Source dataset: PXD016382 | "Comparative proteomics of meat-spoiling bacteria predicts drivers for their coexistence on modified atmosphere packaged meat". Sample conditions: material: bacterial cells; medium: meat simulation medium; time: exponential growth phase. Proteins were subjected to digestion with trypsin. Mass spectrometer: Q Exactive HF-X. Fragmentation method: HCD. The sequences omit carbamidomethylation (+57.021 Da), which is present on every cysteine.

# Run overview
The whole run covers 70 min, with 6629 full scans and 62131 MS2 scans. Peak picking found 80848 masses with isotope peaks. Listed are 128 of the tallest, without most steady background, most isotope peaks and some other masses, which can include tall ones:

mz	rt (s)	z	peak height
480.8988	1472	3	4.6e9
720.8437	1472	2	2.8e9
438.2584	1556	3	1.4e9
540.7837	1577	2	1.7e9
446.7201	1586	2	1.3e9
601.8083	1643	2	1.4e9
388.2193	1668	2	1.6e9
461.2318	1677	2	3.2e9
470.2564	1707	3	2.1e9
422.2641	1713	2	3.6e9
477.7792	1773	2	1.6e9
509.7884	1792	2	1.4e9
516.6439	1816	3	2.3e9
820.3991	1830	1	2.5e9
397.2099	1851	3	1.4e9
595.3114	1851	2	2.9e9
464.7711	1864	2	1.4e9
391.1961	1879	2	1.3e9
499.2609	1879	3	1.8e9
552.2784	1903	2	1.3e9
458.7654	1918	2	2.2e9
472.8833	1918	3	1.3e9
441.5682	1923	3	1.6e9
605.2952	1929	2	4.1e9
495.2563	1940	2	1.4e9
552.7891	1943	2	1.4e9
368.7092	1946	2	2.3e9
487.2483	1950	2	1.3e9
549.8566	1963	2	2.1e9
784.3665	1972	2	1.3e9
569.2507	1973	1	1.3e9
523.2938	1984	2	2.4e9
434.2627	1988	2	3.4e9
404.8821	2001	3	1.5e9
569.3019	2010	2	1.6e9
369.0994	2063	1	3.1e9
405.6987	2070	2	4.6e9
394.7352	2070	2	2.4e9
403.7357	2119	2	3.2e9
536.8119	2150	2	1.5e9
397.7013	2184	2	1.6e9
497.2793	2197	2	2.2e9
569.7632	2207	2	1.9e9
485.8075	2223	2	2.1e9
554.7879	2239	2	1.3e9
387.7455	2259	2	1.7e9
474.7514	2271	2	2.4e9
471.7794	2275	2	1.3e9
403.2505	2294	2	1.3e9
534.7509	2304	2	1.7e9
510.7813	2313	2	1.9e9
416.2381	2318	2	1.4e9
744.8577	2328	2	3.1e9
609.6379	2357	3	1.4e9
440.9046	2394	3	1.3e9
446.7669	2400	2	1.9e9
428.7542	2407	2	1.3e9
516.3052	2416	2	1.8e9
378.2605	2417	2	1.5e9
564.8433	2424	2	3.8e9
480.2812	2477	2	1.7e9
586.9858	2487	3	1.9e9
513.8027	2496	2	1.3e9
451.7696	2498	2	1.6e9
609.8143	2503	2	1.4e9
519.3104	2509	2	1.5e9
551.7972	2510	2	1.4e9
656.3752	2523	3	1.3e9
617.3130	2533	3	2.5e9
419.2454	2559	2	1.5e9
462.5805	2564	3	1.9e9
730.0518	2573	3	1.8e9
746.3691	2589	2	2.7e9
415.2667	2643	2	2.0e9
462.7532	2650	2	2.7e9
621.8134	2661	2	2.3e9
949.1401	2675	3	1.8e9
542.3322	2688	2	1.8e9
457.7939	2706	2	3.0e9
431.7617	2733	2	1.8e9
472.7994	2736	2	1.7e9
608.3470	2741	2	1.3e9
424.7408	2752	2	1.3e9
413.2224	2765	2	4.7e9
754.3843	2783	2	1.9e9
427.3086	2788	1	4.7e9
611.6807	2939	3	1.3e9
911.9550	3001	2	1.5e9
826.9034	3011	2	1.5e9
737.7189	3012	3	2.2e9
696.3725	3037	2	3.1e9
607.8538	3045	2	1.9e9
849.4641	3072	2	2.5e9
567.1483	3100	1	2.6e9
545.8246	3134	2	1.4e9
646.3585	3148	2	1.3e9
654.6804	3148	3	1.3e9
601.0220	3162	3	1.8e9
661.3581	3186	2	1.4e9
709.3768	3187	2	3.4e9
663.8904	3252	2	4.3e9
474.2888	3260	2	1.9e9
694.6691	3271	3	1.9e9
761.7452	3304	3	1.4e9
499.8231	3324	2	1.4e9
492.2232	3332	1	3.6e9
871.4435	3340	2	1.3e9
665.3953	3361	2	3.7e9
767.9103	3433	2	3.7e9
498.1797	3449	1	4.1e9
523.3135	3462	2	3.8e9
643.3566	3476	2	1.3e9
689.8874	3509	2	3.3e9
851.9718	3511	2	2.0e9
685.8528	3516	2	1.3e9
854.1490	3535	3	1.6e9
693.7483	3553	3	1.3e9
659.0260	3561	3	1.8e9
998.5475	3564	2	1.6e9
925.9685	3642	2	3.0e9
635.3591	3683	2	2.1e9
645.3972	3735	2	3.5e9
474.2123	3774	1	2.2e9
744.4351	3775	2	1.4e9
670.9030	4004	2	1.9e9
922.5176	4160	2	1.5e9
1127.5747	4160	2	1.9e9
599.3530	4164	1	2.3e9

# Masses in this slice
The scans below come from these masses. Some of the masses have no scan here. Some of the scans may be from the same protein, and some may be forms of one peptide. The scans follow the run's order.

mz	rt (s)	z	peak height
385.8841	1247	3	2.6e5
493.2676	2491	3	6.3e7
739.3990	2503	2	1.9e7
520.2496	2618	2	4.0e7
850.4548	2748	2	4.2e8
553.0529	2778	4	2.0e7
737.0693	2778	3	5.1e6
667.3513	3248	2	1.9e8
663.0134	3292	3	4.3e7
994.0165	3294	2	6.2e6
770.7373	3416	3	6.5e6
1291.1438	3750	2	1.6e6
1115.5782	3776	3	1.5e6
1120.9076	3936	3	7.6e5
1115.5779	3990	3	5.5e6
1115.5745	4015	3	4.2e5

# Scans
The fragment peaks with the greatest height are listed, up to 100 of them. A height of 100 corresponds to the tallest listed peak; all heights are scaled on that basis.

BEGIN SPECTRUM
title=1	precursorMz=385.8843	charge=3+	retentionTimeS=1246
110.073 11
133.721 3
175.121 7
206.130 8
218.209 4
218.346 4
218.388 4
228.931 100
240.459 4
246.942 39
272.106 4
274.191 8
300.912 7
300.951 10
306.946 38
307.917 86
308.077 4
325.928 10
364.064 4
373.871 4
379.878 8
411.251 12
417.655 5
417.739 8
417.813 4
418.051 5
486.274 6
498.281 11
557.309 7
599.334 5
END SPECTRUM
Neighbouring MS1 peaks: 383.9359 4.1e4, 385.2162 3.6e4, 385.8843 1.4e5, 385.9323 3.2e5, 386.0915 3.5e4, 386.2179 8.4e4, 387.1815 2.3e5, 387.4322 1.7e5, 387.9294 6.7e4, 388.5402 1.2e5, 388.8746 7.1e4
Peak annotations: y1 = 175.121; y2 = 274.191; y3 = 411.251; y3²⁺ = 206.130; y4 = 498.281; y5 = 599.334; b4 = 486.274; b5 = 557.309; precursor-H2O³⁺ = 379.878; imm H = 110.073
Top candidate: IRDTATSHVR 99%

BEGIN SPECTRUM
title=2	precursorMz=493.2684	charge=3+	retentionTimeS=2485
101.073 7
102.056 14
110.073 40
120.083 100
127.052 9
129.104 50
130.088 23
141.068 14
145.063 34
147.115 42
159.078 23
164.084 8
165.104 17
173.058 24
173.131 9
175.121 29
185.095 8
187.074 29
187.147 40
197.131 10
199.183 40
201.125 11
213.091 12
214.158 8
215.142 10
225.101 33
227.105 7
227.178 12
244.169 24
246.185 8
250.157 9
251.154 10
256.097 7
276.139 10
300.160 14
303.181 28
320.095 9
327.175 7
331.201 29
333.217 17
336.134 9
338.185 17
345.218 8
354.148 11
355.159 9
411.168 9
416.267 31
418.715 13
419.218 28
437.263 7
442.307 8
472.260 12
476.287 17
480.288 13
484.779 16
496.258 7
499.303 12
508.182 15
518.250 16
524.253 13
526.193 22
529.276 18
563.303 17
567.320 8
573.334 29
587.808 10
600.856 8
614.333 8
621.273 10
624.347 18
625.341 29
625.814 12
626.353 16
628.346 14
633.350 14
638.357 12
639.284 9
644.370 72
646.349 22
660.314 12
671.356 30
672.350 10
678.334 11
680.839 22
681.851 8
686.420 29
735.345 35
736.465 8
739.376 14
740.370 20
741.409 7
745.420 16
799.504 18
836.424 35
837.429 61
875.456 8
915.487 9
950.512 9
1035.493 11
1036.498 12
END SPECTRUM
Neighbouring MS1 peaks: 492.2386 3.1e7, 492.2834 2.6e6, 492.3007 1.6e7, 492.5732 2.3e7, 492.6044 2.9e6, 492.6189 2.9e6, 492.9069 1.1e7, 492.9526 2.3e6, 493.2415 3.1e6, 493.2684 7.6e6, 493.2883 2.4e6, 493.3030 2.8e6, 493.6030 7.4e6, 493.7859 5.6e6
Peak annotations: y1 = 175.121; y2 = 303.181; y3 = 416.267; y4 = 563.303; y5 = 678.334; y6 = 735.345; y9 = 1036.498; b4 = 442.307; b6 = 644.370; b9 = 915.487; y4-CH4SO = 499.303; y5-CH4SO = 614.333; y5-H2O = 660.314; y6-CH4SO = 671.356; b6-H2O = 626.353; imm Q = 101.073
Top candidate: KLSISDVGDM[+15.9949]IQR 90%

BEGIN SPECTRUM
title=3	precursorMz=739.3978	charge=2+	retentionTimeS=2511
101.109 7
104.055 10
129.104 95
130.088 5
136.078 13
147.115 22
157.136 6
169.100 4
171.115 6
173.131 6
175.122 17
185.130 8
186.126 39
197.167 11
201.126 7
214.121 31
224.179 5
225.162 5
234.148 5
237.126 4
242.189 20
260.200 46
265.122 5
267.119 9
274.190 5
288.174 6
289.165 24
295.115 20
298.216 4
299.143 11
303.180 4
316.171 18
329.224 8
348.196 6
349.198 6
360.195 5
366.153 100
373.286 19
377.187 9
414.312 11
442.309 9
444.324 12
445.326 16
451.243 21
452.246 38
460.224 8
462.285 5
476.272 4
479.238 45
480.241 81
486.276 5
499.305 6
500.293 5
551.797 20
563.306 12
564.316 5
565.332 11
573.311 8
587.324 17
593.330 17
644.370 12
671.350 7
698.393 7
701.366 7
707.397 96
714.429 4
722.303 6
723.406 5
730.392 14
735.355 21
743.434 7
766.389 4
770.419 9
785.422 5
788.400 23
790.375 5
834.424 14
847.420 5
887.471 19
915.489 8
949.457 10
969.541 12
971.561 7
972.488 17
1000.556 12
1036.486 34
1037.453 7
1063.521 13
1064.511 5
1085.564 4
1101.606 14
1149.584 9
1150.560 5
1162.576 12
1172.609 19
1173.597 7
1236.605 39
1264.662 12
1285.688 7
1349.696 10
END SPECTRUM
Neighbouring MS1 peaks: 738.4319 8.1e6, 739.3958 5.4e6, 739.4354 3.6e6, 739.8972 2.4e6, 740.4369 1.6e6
The same neutral mass as scan 2, at another charge and at about the same time. The peaks in common include scan 2's b4, b6, b9, y1, y2, y4, y6 and y9.
Peak annotations: y1 = 175.122; y2 = 303.180; y4 = 563.306; y6 = 735.355; y7 = 834.424; y8 = 949.457; y9 = 1036.486; y11 = 1236.605; y12 = 1349.696; b2 = 242.189; b3 = 329.224; b4 = 442.309; b6 = 644.370; b7 = 743.434; b9 = 915.489; y4-CH4SO = 499.305; y9-CH4SO = 972.488; y11-CH4SO = 1172.609; y12-CH4SO = 1285.688; b2-H2O = 224.179; b2-NH3 = 225.162; a1 = 101.109; a4 = 414.312; precursor-CH4SO²⁺ = 707.397; precursor-H2O²⁺ = 730.392; imm M = 104.055
Top candidate: KLSISDVGDM[+15.9949]IQR 99%

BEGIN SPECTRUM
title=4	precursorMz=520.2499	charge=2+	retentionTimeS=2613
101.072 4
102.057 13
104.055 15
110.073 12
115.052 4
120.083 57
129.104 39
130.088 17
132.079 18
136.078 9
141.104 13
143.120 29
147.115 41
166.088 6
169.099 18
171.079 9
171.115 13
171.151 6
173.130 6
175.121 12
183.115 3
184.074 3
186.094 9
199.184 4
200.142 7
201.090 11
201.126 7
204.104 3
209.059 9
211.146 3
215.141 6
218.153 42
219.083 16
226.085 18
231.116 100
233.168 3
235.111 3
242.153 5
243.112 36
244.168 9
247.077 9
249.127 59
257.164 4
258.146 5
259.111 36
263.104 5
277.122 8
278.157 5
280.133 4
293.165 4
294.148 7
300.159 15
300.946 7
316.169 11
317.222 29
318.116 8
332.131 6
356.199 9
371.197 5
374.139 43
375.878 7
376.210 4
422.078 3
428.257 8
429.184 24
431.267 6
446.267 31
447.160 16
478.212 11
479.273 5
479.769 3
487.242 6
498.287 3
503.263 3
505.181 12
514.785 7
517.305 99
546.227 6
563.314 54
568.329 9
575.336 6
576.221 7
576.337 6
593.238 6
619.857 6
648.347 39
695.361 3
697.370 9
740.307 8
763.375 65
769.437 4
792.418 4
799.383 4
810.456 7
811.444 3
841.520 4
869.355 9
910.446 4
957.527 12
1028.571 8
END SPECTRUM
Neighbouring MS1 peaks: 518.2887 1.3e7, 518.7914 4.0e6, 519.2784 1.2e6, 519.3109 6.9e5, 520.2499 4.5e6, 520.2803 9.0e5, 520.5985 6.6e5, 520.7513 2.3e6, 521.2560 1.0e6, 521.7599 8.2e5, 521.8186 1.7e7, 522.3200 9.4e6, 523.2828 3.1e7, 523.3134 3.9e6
Peak annotations: y1 = 147.115; y2 = 218.153; y3 = 317.222; y4 = 446.267; y5 = 517.305; y6 = 648.347; y7 = 763.375; y8 = 910.446; b2 = 277.122; y1-H2O = 129.104; y1-NH3 = 130.088; y2-H2O = 200.142; y2-NH3 = 201.126; y4-H2O = 428.257; b2-H2O = 259.111; b3-H2O = 374.139; b4-H2O = 505.181; b5-H2O = 576.221; a1 = 102.057; a2 = 249.127; internal-VA-CO = 143.120; internal-VA = 171.115; internal-AE = 201.090; internal-DM-CO = 219.083; internal-FD-CO = 235.111; internal-DM = 247.077; internal-FD = 263.104; internal-AEV = 300.159; internal-DMA = 318.116; internal-MAE = 332.131; internal-AEVA = 371.197; internal-DMAE = 447.160; imm M = 104.055; imm F = 120.083
Top candidate: EFDMAEVAK 99%

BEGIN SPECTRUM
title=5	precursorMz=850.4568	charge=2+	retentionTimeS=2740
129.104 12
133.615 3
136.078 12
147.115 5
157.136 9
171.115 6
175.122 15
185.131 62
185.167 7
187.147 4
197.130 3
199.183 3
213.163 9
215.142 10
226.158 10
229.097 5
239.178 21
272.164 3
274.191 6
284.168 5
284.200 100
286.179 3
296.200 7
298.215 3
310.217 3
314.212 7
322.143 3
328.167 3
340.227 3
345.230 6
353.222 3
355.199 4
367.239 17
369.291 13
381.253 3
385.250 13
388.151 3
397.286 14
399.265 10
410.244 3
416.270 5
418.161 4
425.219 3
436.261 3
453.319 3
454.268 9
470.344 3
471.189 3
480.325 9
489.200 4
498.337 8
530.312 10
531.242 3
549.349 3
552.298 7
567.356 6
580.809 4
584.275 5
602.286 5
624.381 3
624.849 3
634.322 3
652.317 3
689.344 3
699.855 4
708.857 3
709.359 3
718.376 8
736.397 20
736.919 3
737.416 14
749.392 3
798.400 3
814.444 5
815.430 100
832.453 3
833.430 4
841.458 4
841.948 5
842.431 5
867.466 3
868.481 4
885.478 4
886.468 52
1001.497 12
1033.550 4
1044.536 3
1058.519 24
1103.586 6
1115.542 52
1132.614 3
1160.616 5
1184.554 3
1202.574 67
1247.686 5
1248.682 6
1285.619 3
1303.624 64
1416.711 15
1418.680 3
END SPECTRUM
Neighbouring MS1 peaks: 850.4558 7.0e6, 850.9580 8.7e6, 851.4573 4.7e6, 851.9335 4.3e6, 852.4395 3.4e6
Peak annotations: y1 = 175.122; y2 = 274.191; y3 = 345.230; y4 = 416.270; y5 = 530.312; y7 = 718.376; y8 = 815.430; y9 = 886.468; y10 = 1001.497; y11 = 1058.519; y12 = 1115.542; y13 = 1202.574; y14 = 1303.624; y14²⁺ = 652.317; y15 = 1416.711; y15²⁺ = 708.857; b2 = 185.131; b3 = 284.200; b4 = 397.286; b5 = 498.337; b9 = 814.444; b10 = 885.478; y8-NH3 = 798.400; y13-H2O = 1184.554; y14-H2O = 1285.619; y15-H2O²⁺ = 699.855; y16-H2O²⁺ = 749.392; b5-H2O = 480.325; b6-H2O = 567.356; b7-H2O = 624.381; b10-H2O = 867.466; a2 = 157.136; a4 = 369.291; precursor-NH3²⁺ = 841.948; internal-AV = 171.115; internal-VL-CO = 185.167; internal-LT-CO = 187.147; internal-LT-H2O = 197.130; internal-VL = 213.163; internal-LT = 215.142; internal-VLT-H2O = 296.200; internal-VLT = 314.212; internal-AVLT = 385.250; y15²⁺ iso1 = 709.359
Top candidate: IAVLTSGGDAPGMNAAVR 99%

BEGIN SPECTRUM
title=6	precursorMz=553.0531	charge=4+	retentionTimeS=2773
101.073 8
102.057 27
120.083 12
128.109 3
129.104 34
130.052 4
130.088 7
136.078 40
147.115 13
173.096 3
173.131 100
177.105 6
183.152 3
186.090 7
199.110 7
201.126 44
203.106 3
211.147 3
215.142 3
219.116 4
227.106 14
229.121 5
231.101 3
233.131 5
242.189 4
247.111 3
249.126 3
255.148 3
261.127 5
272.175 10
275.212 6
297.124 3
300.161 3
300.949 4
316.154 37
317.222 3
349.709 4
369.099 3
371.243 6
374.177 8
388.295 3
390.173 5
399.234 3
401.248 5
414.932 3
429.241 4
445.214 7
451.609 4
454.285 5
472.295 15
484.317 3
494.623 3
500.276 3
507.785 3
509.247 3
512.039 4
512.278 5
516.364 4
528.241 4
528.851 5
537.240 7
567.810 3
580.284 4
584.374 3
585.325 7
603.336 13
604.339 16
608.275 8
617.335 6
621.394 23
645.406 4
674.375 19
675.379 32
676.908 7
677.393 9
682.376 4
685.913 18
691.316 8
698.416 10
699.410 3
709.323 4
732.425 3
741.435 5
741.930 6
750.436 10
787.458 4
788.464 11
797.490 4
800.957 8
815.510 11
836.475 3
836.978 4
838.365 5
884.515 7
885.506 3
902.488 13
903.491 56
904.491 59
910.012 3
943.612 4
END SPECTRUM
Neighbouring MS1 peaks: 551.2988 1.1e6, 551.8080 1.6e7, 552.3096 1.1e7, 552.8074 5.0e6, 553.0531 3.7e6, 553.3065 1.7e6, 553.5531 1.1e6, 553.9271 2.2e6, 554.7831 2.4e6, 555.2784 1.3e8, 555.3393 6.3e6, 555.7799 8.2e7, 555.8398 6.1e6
Peak annotations: y1 = 147.115; y2 = 275.212; y3 = 388.295; y4 = 516.364; y5 = 645.406; y7 = 815.510; y8 = 943.612; y9²⁺ = 528.851; y11²⁺ = 621.394; y12²⁺ = 685.913; y13²⁺ = 750.436; y14²⁺ = 800.957; y15²⁺ = 836.475; y16²⁺ = 910.012; y18³⁺ = 682.376; b2 = 261.127; b3 = 390.173; b4 = 537.240; b5 = 608.275; b6 = 709.323; b7 = 838.365; y1-H2O = 129.104; y1-NH3 = 130.088; y7-H2O = 797.490; y10-NH3²⁺ = 584.374; y12-H2O²⁺ = 676.908; y12-NH3²⁺ = 677.393; y13-H2O²⁺ = 741.435; y13-NH3²⁺ = 741.930; b6-H2O = 691.316; a2 = 233.131; a4 = 509.247; a5 = 580.284; internal-GIE = 300.161; internal-PEF = 374.177; internal-PEFA = 445.214; imm Q = 101.073; imm E = 102.057; imm F = 120.083; imm Y = 136.078; y15²⁺ iso1 = 836.978
Top candidate: YPEFATEEGQLKGIEQLKK isolated at M+1 99%

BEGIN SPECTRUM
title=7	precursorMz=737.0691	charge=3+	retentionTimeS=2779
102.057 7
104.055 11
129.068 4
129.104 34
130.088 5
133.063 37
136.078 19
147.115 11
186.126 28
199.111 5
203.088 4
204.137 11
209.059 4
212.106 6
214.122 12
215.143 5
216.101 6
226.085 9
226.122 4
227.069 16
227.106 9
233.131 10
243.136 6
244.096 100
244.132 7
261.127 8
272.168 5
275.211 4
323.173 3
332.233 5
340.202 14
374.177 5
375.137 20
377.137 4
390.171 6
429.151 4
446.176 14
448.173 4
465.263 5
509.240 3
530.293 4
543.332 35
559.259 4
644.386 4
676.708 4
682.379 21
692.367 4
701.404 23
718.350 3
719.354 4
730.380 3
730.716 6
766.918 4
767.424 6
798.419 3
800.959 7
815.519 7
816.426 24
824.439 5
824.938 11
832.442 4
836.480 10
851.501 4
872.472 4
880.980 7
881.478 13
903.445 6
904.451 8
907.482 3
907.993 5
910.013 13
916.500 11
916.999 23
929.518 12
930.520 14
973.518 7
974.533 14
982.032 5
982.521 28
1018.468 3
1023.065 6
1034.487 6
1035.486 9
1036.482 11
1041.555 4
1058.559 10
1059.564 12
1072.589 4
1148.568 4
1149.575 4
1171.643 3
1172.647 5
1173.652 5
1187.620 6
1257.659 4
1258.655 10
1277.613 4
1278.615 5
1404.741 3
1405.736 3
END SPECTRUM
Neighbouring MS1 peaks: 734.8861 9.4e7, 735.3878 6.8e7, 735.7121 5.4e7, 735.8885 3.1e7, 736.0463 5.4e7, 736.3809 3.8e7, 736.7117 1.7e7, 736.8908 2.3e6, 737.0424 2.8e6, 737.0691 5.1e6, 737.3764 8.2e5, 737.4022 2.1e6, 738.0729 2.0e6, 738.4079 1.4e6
Peak annotations: y1 = 147.115; y2 = 275.211; y14²⁺ = 800.959; y15²⁺ = 836.480; y16²⁺ = 910.013; y17²⁺ = 974.533; y18²⁺ = 1023.065; y18³⁺ = 682.379; b2 = 261.127; b3 = 390.171; y1-H2O = 129.104; y1-NH3 = 130.088; a2 = 233.131; imm E = 102.057; imm Y = 136.078
Top candidate: YPEFATEEGQLKGIEQLKK isolated at M+1 90%

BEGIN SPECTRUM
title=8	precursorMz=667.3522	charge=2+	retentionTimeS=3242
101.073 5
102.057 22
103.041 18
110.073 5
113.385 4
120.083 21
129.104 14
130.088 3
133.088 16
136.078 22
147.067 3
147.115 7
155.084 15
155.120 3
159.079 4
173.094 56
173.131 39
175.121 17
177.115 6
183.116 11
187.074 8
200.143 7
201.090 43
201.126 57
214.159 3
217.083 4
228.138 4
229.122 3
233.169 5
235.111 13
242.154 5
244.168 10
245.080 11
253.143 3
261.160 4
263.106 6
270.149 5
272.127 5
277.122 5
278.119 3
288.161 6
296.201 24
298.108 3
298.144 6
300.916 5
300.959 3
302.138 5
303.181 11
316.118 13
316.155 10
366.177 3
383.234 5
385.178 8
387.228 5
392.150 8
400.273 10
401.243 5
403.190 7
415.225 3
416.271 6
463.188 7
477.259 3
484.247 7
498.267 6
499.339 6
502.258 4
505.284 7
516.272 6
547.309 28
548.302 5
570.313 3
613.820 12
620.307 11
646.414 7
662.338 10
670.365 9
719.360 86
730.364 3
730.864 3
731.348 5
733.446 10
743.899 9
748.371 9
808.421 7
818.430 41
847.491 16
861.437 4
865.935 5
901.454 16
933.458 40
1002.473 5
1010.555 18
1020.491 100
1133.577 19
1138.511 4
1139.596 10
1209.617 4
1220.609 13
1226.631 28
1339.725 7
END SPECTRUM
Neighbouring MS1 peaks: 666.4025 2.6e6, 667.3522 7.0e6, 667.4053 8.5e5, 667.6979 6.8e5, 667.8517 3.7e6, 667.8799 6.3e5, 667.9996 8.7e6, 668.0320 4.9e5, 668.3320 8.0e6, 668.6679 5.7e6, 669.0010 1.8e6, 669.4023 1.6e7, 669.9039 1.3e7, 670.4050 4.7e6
Compared with scan 2, the neutral mass is about 144.09 Da lighter. Shared peaks include that scan's y1, y2 and y3.
Peak annotations: y1 = 175.121; y2 = 303.181; y3 = 416.271; y4 = 547.309; y5 = 662.338; y6 = 719.360; y7 = 818.430; y8 = 933.458; y9 = 1020.491; y10 = 1133.577; y11 = 1220.609; b2 = 201.126; b4 = 401.243; b5 = 516.272; y9-H2O = 1002.473; b2-H2O = 183.116; b3-H2O = 296.201; b4-H2O = 383.234; b5-H2O = 498.267; a2 = 173.131; internal-IQ-CO = 214.159; internal-IQ = 242.154; internal-SIS-H2O = 270.149; internal-DVG = 272.127; internal-SIS = 288.161; internal-ISD-H2O = 298.144; internal-SDV = 302.138; internal-ISD = 316.155; internal-SISD = 403.190; internal-ISDV = 415.225; imm Q = 101.073
Top candidate: LSISDVGDMIQR 99%

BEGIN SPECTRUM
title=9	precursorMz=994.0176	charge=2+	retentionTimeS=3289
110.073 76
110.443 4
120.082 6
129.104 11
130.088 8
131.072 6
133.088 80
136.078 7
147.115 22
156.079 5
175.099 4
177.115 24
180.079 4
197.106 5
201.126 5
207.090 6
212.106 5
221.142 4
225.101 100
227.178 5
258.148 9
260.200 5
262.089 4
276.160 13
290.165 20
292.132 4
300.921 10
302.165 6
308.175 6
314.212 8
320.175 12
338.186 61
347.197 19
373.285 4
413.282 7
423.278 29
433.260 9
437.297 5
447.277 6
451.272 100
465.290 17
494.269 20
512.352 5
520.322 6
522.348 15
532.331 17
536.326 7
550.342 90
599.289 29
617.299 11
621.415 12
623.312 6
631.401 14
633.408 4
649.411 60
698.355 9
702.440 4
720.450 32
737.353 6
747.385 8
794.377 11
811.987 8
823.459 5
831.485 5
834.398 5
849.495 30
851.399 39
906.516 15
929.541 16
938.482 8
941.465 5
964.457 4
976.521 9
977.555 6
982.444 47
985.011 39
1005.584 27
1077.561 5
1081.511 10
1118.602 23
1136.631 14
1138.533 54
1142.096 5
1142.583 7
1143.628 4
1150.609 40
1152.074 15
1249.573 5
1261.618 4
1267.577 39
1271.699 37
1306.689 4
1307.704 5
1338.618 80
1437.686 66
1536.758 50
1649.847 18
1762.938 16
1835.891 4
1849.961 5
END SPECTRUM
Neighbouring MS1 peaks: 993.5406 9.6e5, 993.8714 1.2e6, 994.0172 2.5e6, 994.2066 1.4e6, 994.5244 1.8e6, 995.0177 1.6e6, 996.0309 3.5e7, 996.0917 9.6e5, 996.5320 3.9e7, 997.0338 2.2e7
Peak annotations: y1 = 147.115; y2 = 276.160; y3 = 347.197; y4 = 494.269; y5 = 623.312; y6 = 737.353; y7 = 794.377; y8 = 851.399; y9 = 982.444; y10 = 1081.511; y11 = 1138.533; y12 = 1267.577; y13 = 1338.618; y14 = 1437.686; y15 = 1536.758; y16 = 1649.847; y17 = 1762.938; y18 = 1849.961; b2 = 225.101; b3 = 338.186; b4 = 451.272; b5 = 550.342; b6 = 649.411; b7 = 720.450; b8 = 849.495; b9 = 906.516; b10 = 1005.584; b11 = 1136.631; b15²⁺ = 747.385; y1-H2O = 129.104; y1-NH3 = 130.088; y2-H2O = 258.148; y12-H2O = 1249.573; b2-H2O = 207.090; b3-H2O = 320.175; b4-H2O = 433.260; b5-H2O = 532.331; b6-H2O = 631.401; b7-H2O = 702.440; b8-H2O = 831.485; a2 = 197.106; a4 = 423.278; a5 = 522.348; a6 = 621.415; precursor-H2O²⁺ = 985.011; internal-SL = 201.126; internal-LI = 227.178; internal-SLI = 314.212; internal-SLIV = 413.282; imm H = 110.073; imm F = 120.082
Top candidate: HSLIVVAEGVMGGNEFAEK 99%

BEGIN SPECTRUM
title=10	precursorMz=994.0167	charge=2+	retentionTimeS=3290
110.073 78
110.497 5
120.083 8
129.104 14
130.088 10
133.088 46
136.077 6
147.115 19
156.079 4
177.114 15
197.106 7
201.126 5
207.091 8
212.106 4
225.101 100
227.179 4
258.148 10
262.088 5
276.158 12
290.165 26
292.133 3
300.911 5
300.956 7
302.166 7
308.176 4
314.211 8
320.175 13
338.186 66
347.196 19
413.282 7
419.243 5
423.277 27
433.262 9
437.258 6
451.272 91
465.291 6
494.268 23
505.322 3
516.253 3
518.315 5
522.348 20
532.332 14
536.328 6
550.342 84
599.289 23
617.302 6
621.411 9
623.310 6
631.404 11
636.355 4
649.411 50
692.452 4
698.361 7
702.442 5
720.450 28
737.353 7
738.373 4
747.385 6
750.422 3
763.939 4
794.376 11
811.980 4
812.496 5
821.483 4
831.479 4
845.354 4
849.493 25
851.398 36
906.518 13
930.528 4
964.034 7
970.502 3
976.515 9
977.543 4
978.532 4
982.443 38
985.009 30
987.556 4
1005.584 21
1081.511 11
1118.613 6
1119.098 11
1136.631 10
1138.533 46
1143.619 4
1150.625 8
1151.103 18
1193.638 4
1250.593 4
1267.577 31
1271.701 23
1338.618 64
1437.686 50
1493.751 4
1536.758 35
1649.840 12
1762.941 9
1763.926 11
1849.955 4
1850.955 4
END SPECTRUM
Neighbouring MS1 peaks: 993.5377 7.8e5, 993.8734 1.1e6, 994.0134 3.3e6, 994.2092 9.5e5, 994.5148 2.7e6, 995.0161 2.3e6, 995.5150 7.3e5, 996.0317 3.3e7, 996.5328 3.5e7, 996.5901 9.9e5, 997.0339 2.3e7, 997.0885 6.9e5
Same precursor as scan 9 and at about the same time. The peaks in common include scan 9's y11, y12, y13, y14, y15, y16, y17 and y18.
Peak annotations: y1 = 147.115; y2 = 276.158; y3 = 347.196; y4 = 494.268; y5 = 623.310; y6 = 737.353; y7 = 794.376; y8 = 851.398; y9 = 982.443; y10 = 1081.511; y11 = 1138.533; y12 = 1267.577; y13 = 1338.618; y14 = 1437.686; y15 = 1536.758; y16 = 1649.840; y17 = 1762.941; y18 = 1849.955; b2 = 225.101; b3 = 338.186; b4 = 451.272; b5 = 550.342; b6 = 649.411; b7 = 720.450; b8 = 849.493; b9 = 906.518; b10 = 1005.584; b11 = 1136.631; b12 = 1193.638; b15 = 1493.751; b15²⁺ = 747.385; y1-H2O = 129.104; y1-NH3 = 130.088; y2-H2O = 258.148; b2-H2O = 207.091; b3-H2O = 320.175; b4-H2O = 433.262; b5-H2O = 532.332; b6-H2O = 631.404; b7-H2O = 702.442; b8-H2O = 831.479; b11-H2O = 1118.613; b15-H2O²⁺ = 738.373; a2 = 197.106; a4 = 423.277; a5 = 522.348; a7 = 692.452; precursor-H2O²⁺ = 985.009; internal-SL = 201.126; internal-LI = 227.179; internal-SLI = 314.211; internal-SLIV = 413.282; imm H = 110.073; imm F = 120.083; y18 iso1 = 1850.955
Top candidate: HSLIVVAEGVMGGNEFAEK 99%

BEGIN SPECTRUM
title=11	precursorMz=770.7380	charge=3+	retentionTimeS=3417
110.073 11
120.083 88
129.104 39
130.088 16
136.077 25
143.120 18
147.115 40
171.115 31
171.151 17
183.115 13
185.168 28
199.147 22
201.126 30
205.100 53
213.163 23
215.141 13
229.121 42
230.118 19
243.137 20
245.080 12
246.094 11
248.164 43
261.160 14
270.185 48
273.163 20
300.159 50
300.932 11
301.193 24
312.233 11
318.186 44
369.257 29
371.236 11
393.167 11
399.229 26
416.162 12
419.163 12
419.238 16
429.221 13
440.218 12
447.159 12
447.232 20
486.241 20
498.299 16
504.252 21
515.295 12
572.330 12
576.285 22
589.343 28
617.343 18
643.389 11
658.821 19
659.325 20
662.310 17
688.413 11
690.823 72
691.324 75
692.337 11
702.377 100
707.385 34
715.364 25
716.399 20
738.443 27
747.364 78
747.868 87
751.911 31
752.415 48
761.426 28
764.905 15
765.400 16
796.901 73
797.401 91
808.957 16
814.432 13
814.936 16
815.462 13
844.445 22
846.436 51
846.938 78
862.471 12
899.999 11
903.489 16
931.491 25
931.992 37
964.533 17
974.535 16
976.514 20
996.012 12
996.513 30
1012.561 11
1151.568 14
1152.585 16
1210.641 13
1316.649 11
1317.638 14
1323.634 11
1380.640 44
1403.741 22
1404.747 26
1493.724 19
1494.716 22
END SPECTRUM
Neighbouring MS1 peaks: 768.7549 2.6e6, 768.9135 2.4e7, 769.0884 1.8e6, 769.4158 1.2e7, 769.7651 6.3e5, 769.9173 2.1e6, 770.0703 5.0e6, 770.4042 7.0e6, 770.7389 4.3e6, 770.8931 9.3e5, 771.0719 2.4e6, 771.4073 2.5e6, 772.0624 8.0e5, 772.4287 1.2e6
Peak annotations: y1 = 147.115; y2 = 248.164; y7 = 707.385; y8 = 844.445; y11 = 1151.568; y11²⁺ = 576.285; y13²⁺ = 662.310; y14 = 1380.640; y14²⁺ = 690.823; y15 = 1493.724; y15²⁺ = 747.364; y16²⁺ = 796.901; y17²⁺ = 846.436; y19²⁺ = 931.491; y20²⁺ = 996.012; b2 = 205.100; b3 = 318.186; b4 = 447.232; b5 = 504.252; b6 = 617.343; y1-H2O = 129.104; y1-NH3 = 130.088; y7-CH4SO = 643.389; y14-CH4SO²⁺ = 658.821; y15-CH4SO²⁺ = 715.364; y16-CH4SO²⁺ = 764.905; y17-CH4SO²⁺ = 814.432; b4-H2O = 429.221; b5-H2O = 486.241; a4 = 419.238; a6 = 589.343; internal-GLV = 270.185; internal-GIE = 300.159; internal-LVV = 312.233; internal-GLVV = 369.257; internal-EGLV = 399.229; imm H = 110.073; imm F = 120.083; imm Y = 136.077; y14-CH4SO²⁺ iso1 = 659.325; y14²⁺ iso1 = 691.324; y15²⁺ iso1 = 747.868; y16-CH4SO²⁺ iso1 = 765.400; y16²⁺ iso1 = 797.401; y17-CH4SO²⁺ iso1 = 814.936; y17²⁺ iso1 = 846.938; y19²⁺ iso1 = 931.992; y20²⁺ iso1 = 996.513; y15 iso1 = 1494.716
Top candidate: FGIEGLVVIGGDGSYHGAM[+15.9949]ALTK isolated at M+2 99%

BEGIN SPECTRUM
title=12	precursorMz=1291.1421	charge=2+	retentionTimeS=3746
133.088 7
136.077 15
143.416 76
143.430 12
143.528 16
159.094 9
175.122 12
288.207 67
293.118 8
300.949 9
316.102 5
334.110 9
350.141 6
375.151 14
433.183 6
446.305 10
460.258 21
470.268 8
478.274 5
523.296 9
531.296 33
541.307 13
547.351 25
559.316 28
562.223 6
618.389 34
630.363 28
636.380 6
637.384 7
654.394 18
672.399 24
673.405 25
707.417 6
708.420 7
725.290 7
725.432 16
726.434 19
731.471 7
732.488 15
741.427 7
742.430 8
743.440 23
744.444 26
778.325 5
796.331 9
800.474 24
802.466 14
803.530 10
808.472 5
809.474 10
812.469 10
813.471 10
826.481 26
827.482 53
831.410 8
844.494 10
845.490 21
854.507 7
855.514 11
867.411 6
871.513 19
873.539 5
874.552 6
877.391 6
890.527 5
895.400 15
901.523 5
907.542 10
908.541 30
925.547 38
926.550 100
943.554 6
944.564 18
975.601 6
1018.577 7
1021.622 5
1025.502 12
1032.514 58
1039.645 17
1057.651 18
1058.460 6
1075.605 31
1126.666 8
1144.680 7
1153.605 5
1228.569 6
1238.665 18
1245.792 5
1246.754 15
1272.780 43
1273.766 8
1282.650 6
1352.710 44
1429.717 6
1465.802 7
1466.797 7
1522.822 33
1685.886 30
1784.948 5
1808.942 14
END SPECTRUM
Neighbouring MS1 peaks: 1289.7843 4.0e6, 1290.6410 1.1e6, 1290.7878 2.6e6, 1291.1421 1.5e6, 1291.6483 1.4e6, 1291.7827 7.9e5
Peak annotations: y1 = 175.122; y2 = 288.207; y4 = 460.258; y5 = 531.296; y6 = 630.363; y8 = 800.474; y9 = 871.513; y10 = 1018.577; y11 = 1075.605; y12 = 1238.665; y13 = 1352.710; y14 = 1465.802; y15 = 1522.822; y16 = 1685.886; y17 = 1784.948; b7 = 796.331; b8 = 895.400; b9 = 1058.460; b11 = 1228.569; y7-H2O = 725.432; y7-NH3 = 726.434; b7-H2O = 778.325; b8-H2O = 877.391; internal-EGM[+15.9949]-H2O = 316.102; internal-EGM[+15.9949] = 334.110; internal-YEG = 350.141; internal-GM[+15.9949]EV = 433.183; imm Y = 136.077; y14 iso1 = 1466.797
Top candidate: GIYEGM[+15.9949]EVYGINYGFAGLVAGDIR isolated at M+1 99%

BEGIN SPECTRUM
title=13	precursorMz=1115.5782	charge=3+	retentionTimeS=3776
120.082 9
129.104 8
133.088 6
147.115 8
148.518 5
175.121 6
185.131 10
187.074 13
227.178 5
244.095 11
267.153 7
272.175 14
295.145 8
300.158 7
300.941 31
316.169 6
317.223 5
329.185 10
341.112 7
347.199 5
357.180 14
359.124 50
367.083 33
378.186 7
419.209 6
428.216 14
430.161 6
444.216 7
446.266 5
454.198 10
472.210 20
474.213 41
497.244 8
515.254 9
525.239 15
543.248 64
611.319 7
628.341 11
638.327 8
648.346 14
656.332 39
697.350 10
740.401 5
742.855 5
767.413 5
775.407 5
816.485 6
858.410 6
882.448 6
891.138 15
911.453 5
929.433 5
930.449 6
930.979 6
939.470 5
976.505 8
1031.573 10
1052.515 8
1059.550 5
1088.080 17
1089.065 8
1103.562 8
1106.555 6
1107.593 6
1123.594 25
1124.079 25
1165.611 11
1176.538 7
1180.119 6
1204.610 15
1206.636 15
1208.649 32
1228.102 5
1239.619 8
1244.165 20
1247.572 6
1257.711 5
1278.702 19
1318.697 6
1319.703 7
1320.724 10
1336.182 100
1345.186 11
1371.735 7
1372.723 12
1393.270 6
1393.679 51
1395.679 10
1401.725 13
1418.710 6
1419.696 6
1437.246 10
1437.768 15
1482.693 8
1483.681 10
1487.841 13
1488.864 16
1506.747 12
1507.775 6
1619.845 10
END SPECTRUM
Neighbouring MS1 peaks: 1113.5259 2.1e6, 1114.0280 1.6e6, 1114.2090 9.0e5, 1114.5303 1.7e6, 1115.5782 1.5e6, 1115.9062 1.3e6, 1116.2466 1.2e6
Compared with scan 4, the neutral mass is about 2305.23 Da heavier. Recurring here: that scan's y1, y3, y4 and y6.
Peak annotations: y1 = 147.115; y3 = 317.223; y4 = 446.266; y6 = 648.346; y12 = 1393.679; y12²⁺ = 697.350; y13 = 1506.747; y14 = 1619.845; y16²⁺ = 930.979; y19²⁺ = 1059.550; y20²⁺ = 1088.080; y21²⁺ = 1123.594; y22²⁺ = 1180.119; y23²⁺ = 1208.649; y24²⁺ = 1244.165; y25²⁺ = 1345.186; y26²⁺ = 1401.725; y27²⁺ = 1437.246; b2 = 187.074; b3 = 244.095; b4 = 359.124; b5 = 472.210; b6 = 543.248; b7 = 656.332; b8 = 858.410; b9 = 929.433; y1-H2O = 129.104; y6-NH3²⁺ = 316.169; y25-H2O²⁺ = 1336.182; b4-H2O = 341.112; b5-H2O = 454.198; b6-H2O = 525.239; b7-H2O = 638.327; b9-H2O = 911.453; a5 = 444.216; a6 = 515.254; a7 = 628.341; internal-IA = 185.131; internal-II = 227.178; internal-DIA = 300.158; internal-AGDI = 357.180; imm F = 120.082
Top candidate: DAGDIALW[+15.9949]AGIAGGAEQIIIPEKEFDMAEVAK 99%

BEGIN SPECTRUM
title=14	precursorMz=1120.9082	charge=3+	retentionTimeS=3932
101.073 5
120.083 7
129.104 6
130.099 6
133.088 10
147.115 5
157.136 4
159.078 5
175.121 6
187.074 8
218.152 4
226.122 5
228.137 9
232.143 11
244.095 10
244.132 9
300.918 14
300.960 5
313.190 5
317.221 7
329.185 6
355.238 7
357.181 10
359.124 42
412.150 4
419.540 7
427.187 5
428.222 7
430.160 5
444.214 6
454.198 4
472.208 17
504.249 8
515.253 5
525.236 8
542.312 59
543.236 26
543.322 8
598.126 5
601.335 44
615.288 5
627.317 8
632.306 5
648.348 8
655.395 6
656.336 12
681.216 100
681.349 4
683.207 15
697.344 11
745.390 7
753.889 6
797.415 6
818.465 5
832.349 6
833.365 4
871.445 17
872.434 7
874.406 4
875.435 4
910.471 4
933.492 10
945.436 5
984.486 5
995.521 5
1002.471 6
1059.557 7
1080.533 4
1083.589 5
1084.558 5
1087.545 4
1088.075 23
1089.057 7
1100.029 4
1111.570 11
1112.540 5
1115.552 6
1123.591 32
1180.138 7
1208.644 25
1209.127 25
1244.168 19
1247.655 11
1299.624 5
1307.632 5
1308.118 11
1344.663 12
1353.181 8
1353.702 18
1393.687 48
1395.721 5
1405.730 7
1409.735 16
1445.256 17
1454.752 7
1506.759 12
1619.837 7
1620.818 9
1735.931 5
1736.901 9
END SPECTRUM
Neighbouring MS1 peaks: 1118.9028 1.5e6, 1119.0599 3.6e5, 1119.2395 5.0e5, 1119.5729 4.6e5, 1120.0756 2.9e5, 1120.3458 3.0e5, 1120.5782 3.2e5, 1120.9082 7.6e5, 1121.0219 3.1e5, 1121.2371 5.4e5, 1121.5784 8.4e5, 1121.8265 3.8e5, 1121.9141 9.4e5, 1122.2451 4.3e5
Compared with scan 13, the neutral mass is about 15.99 Da heavier. Recurring here: that scan's y13, y14, y19²⁺, y20²⁺, y21²⁺, y22²⁺, y23²⁺ and y24²⁺. Shifted by that mass, divided by the ion's charge: that scan's b8 to 874.406, b9 to 945.436, y25²⁺ to 1353.181, y26²⁺ to 1409.735, y27²⁺ to 1445.256.
Peak annotations: y1 = 147.115; y2 = 218.152; y3 = 317.221; y6 = 648.348; y12 = 1393.687; y12²⁺ = 697.344; y13 = 1506.759; y13²⁺ = 753.889; y14 = 1619.837; y17²⁺ = 995.521; y19²⁺ = 1059.557; y20²⁺ = 1088.075; y21²⁺ = 1123.591; y22²⁺ = 1180.138; y23²⁺ = 1208.644; y24²⁺ = 1244.168; y25²⁺ = 1353.181; y26²⁺ = 1409.735; y27²⁺ = 1445.256; b2 = 187.074; b3 = 244.095; b4 = 359.124; b5 = 472.208; b7 = 656.336; b8 = 874.406; b9 = 945.436; b10 = 1002.471; b11 = 1115.552; y1-H2O = 129.104; y25-NH3²⁺ = 1344.663; b5-H2O = 454.198; b6-H2O = 525.236; a2 = 159.078; a5 = 444.214; internal-AGIA = 313.190; internal-QII = 355.238; internal-AGDI = 357.181; imm Q = 101.073; imm F = 120.083
Top candidate: DAGDIALW[+31.9898]AGIAGGAEQIIIPEKEFDMAEVAK 90%

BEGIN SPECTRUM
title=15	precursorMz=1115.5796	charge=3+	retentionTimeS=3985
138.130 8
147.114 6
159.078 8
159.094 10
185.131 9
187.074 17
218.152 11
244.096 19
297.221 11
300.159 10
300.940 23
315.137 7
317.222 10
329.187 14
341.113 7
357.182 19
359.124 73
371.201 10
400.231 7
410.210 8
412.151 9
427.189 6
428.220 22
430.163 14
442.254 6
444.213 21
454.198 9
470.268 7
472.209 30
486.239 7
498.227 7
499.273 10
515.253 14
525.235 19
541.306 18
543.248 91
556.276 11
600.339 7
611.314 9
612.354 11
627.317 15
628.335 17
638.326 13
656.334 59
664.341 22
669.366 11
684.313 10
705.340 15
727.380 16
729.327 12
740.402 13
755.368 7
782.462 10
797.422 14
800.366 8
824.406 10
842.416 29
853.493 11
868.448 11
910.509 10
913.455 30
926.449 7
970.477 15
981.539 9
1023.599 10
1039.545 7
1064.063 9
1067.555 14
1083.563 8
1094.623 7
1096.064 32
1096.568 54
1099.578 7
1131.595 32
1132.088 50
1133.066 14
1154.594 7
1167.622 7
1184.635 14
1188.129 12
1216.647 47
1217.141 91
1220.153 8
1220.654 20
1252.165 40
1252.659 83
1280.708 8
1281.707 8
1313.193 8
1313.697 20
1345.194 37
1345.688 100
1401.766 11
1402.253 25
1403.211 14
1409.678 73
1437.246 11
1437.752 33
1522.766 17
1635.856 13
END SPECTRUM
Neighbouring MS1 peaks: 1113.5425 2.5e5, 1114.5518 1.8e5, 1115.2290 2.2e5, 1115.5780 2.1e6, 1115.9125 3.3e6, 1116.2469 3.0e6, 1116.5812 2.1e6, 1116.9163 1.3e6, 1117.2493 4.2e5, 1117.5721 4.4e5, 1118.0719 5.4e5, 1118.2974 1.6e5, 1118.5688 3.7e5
Same precursor as scan 13, but 3 min later. A modification may sit on another residue here, which would move the fragments between the two sites. The peaks in common include that scan's b4, b5, b6, b7, y1, y3, y25²⁺ and y27²⁺.
Peak annotations: y1 = 147.114; y2 = 218.152; y3 = 317.222; y6 = 664.341; y8 = 926.449; y12 = 1409.678; y12²⁺ = 705.340; y13 = 1522.766; y14 = 1635.856; y19²⁺ = 1067.555; y20²⁺ = 1096.064; y21²⁺ = 1131.595; y22²⁺ = 1188.129; y23²⁺ = 1216.647; y24²⁺ = 1252.165; y25²⁺ = 1345.194; y27²⁺ = 1437.246; b2 = 187.074; b3 = 244.096; b4 = 359.124; b5 = 472.209; b6 = 543.248; b7 = 656.334; b8 = 842.416; b9 = 913.455; b10 = 970.477; b11 = 1083.563; b12 = 1154.594; y6-CH4SO = 600.339; y12-CH4SO = 1345.688; y20-CH4SO²⁺ = 1064.063; y21-CH4SO²⁺ = 1099.578; y23-CH4SO²⁺ = 1184.635; y24-CH4SO²⁺ = 1220.153; y25-CH4SO²⁺ = 1313.193; b4-H2O = 341.113; b5-H2O = 454.198; b6-H2O = 525.235; b7-H2O = 638.326; b8-H2O = 824.406; a2 = 159.078; a5 = 444.213; a6 = 515.253; a7 = 628.335; internal-IA = 185.131; internal-DIA = 300.159; internal-AGDI = 357.182; internal-ALWA = 442.254; imm W = 159.094; y20²⁺ iso1 = 1096.568; y21²⁺ iso1 = 1132.088; y23²⁺ iso1 = 1217.141; y24-CH4SO²⁺ iso1 = 1220.654; y24²⁺ iso1 = 1252.659; y25-CH4SO²⁺ iso1 = 1313.697; y27²⁺ iso1 = 1437.752
Top candidate: DAGDIALWAGIAGGAEQIIIPEKEFDM[+15.9949]AEVAK 99%

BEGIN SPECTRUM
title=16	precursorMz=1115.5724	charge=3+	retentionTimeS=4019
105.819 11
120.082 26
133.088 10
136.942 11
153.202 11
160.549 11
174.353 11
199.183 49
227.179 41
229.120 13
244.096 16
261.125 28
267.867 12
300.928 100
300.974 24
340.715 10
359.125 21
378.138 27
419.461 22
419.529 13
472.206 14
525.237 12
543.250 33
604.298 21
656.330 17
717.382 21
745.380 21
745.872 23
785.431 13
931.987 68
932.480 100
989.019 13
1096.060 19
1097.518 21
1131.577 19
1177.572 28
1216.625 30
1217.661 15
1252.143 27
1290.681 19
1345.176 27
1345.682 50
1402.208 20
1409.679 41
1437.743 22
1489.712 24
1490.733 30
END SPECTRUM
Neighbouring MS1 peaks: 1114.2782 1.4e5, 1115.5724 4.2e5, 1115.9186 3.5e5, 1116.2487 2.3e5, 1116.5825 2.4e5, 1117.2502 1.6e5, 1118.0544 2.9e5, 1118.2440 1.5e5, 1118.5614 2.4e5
Peak annotations: y12 = 1409.679; y20²⁺ = 1096.060; y21²⁺ = 1131.577; y23²⁺ = 1216.625; y24²⁺ = 1252.143; y25²⁺ = 1345.176; b3 = 244.096; b4 = 359.125; b5 = 472.206; b6 = 543.250; b7 = 656.330; b6-H2O = 525.237; imm F = 120.082; y25²⁺ iso1 = 1345.682
Top candidate: DAGDIALWAGIAGGAEQIIIPEKEFDM[+15.9949]AEVAK 40%

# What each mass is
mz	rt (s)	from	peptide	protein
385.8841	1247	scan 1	IRDTATSHVR	pfkA
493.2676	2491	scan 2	KLSISDVGDM[+15.9949]IQR	pfkA
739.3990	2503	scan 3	KLSISDVGDM[+15.9949]IQR	pfkA
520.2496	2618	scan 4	EFDMAEVAK	pfkA
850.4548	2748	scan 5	IAVLTSGGDAPGMNAAVR	pfkA
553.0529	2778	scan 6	YPEFATEEGQLKGIEQLKK isolated at M+1	pfkA
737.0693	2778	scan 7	YPEFATEEGQLKGIEQLKK isolated at M+1	pfkA
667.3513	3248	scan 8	LSISDVGDMIQR	pfkA
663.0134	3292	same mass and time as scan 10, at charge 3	HSLIVVAEGVMGGNEFAEK	pfkA
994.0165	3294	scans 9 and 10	HSLIVVAEGVMGGNEFAEK	pfkA
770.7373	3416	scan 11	FGIEGLVVIGGDGSYHGAM[+15.9949]ALTK isolated at M+2	pfkA
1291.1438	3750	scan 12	GIYEGM[+15.9949]EVYGINYGFAGLVAGDIR isolated at M+1	pfkA
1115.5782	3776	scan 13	DAGDIALW[+15.9949]AGIAGGAEQIIIPEKEFDMAEVAK	pfkA
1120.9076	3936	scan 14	DAGDIALW[+31.9898]AGIAGGAEQIIIPEKEFDMAEVAK	pfkA
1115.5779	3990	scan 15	DAGDIALWAGIAGGAEQIIIPEKEFDM[+15.9949]AEVAK	pfkA
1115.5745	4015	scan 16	DAGDIALWAGIAGGAEQIIIPEKEFDM[+15.9949]AEVAK (only a guess)	pfkA, if the peptide is right

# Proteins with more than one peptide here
- Scans 1, 2, 3, 4, 5, 6, 7, 8, 9, 10, 11, 12, 13, 14 and 15: 10 peptides of ATP-dependent 6-phosphofructokinase (pfkA, A0AAW9JY02). These scans cover residues 4-21, 27-63, 73-114, 153-162, 172-203 and 215-233 of its 320 residues. Scan 16 may belong here too.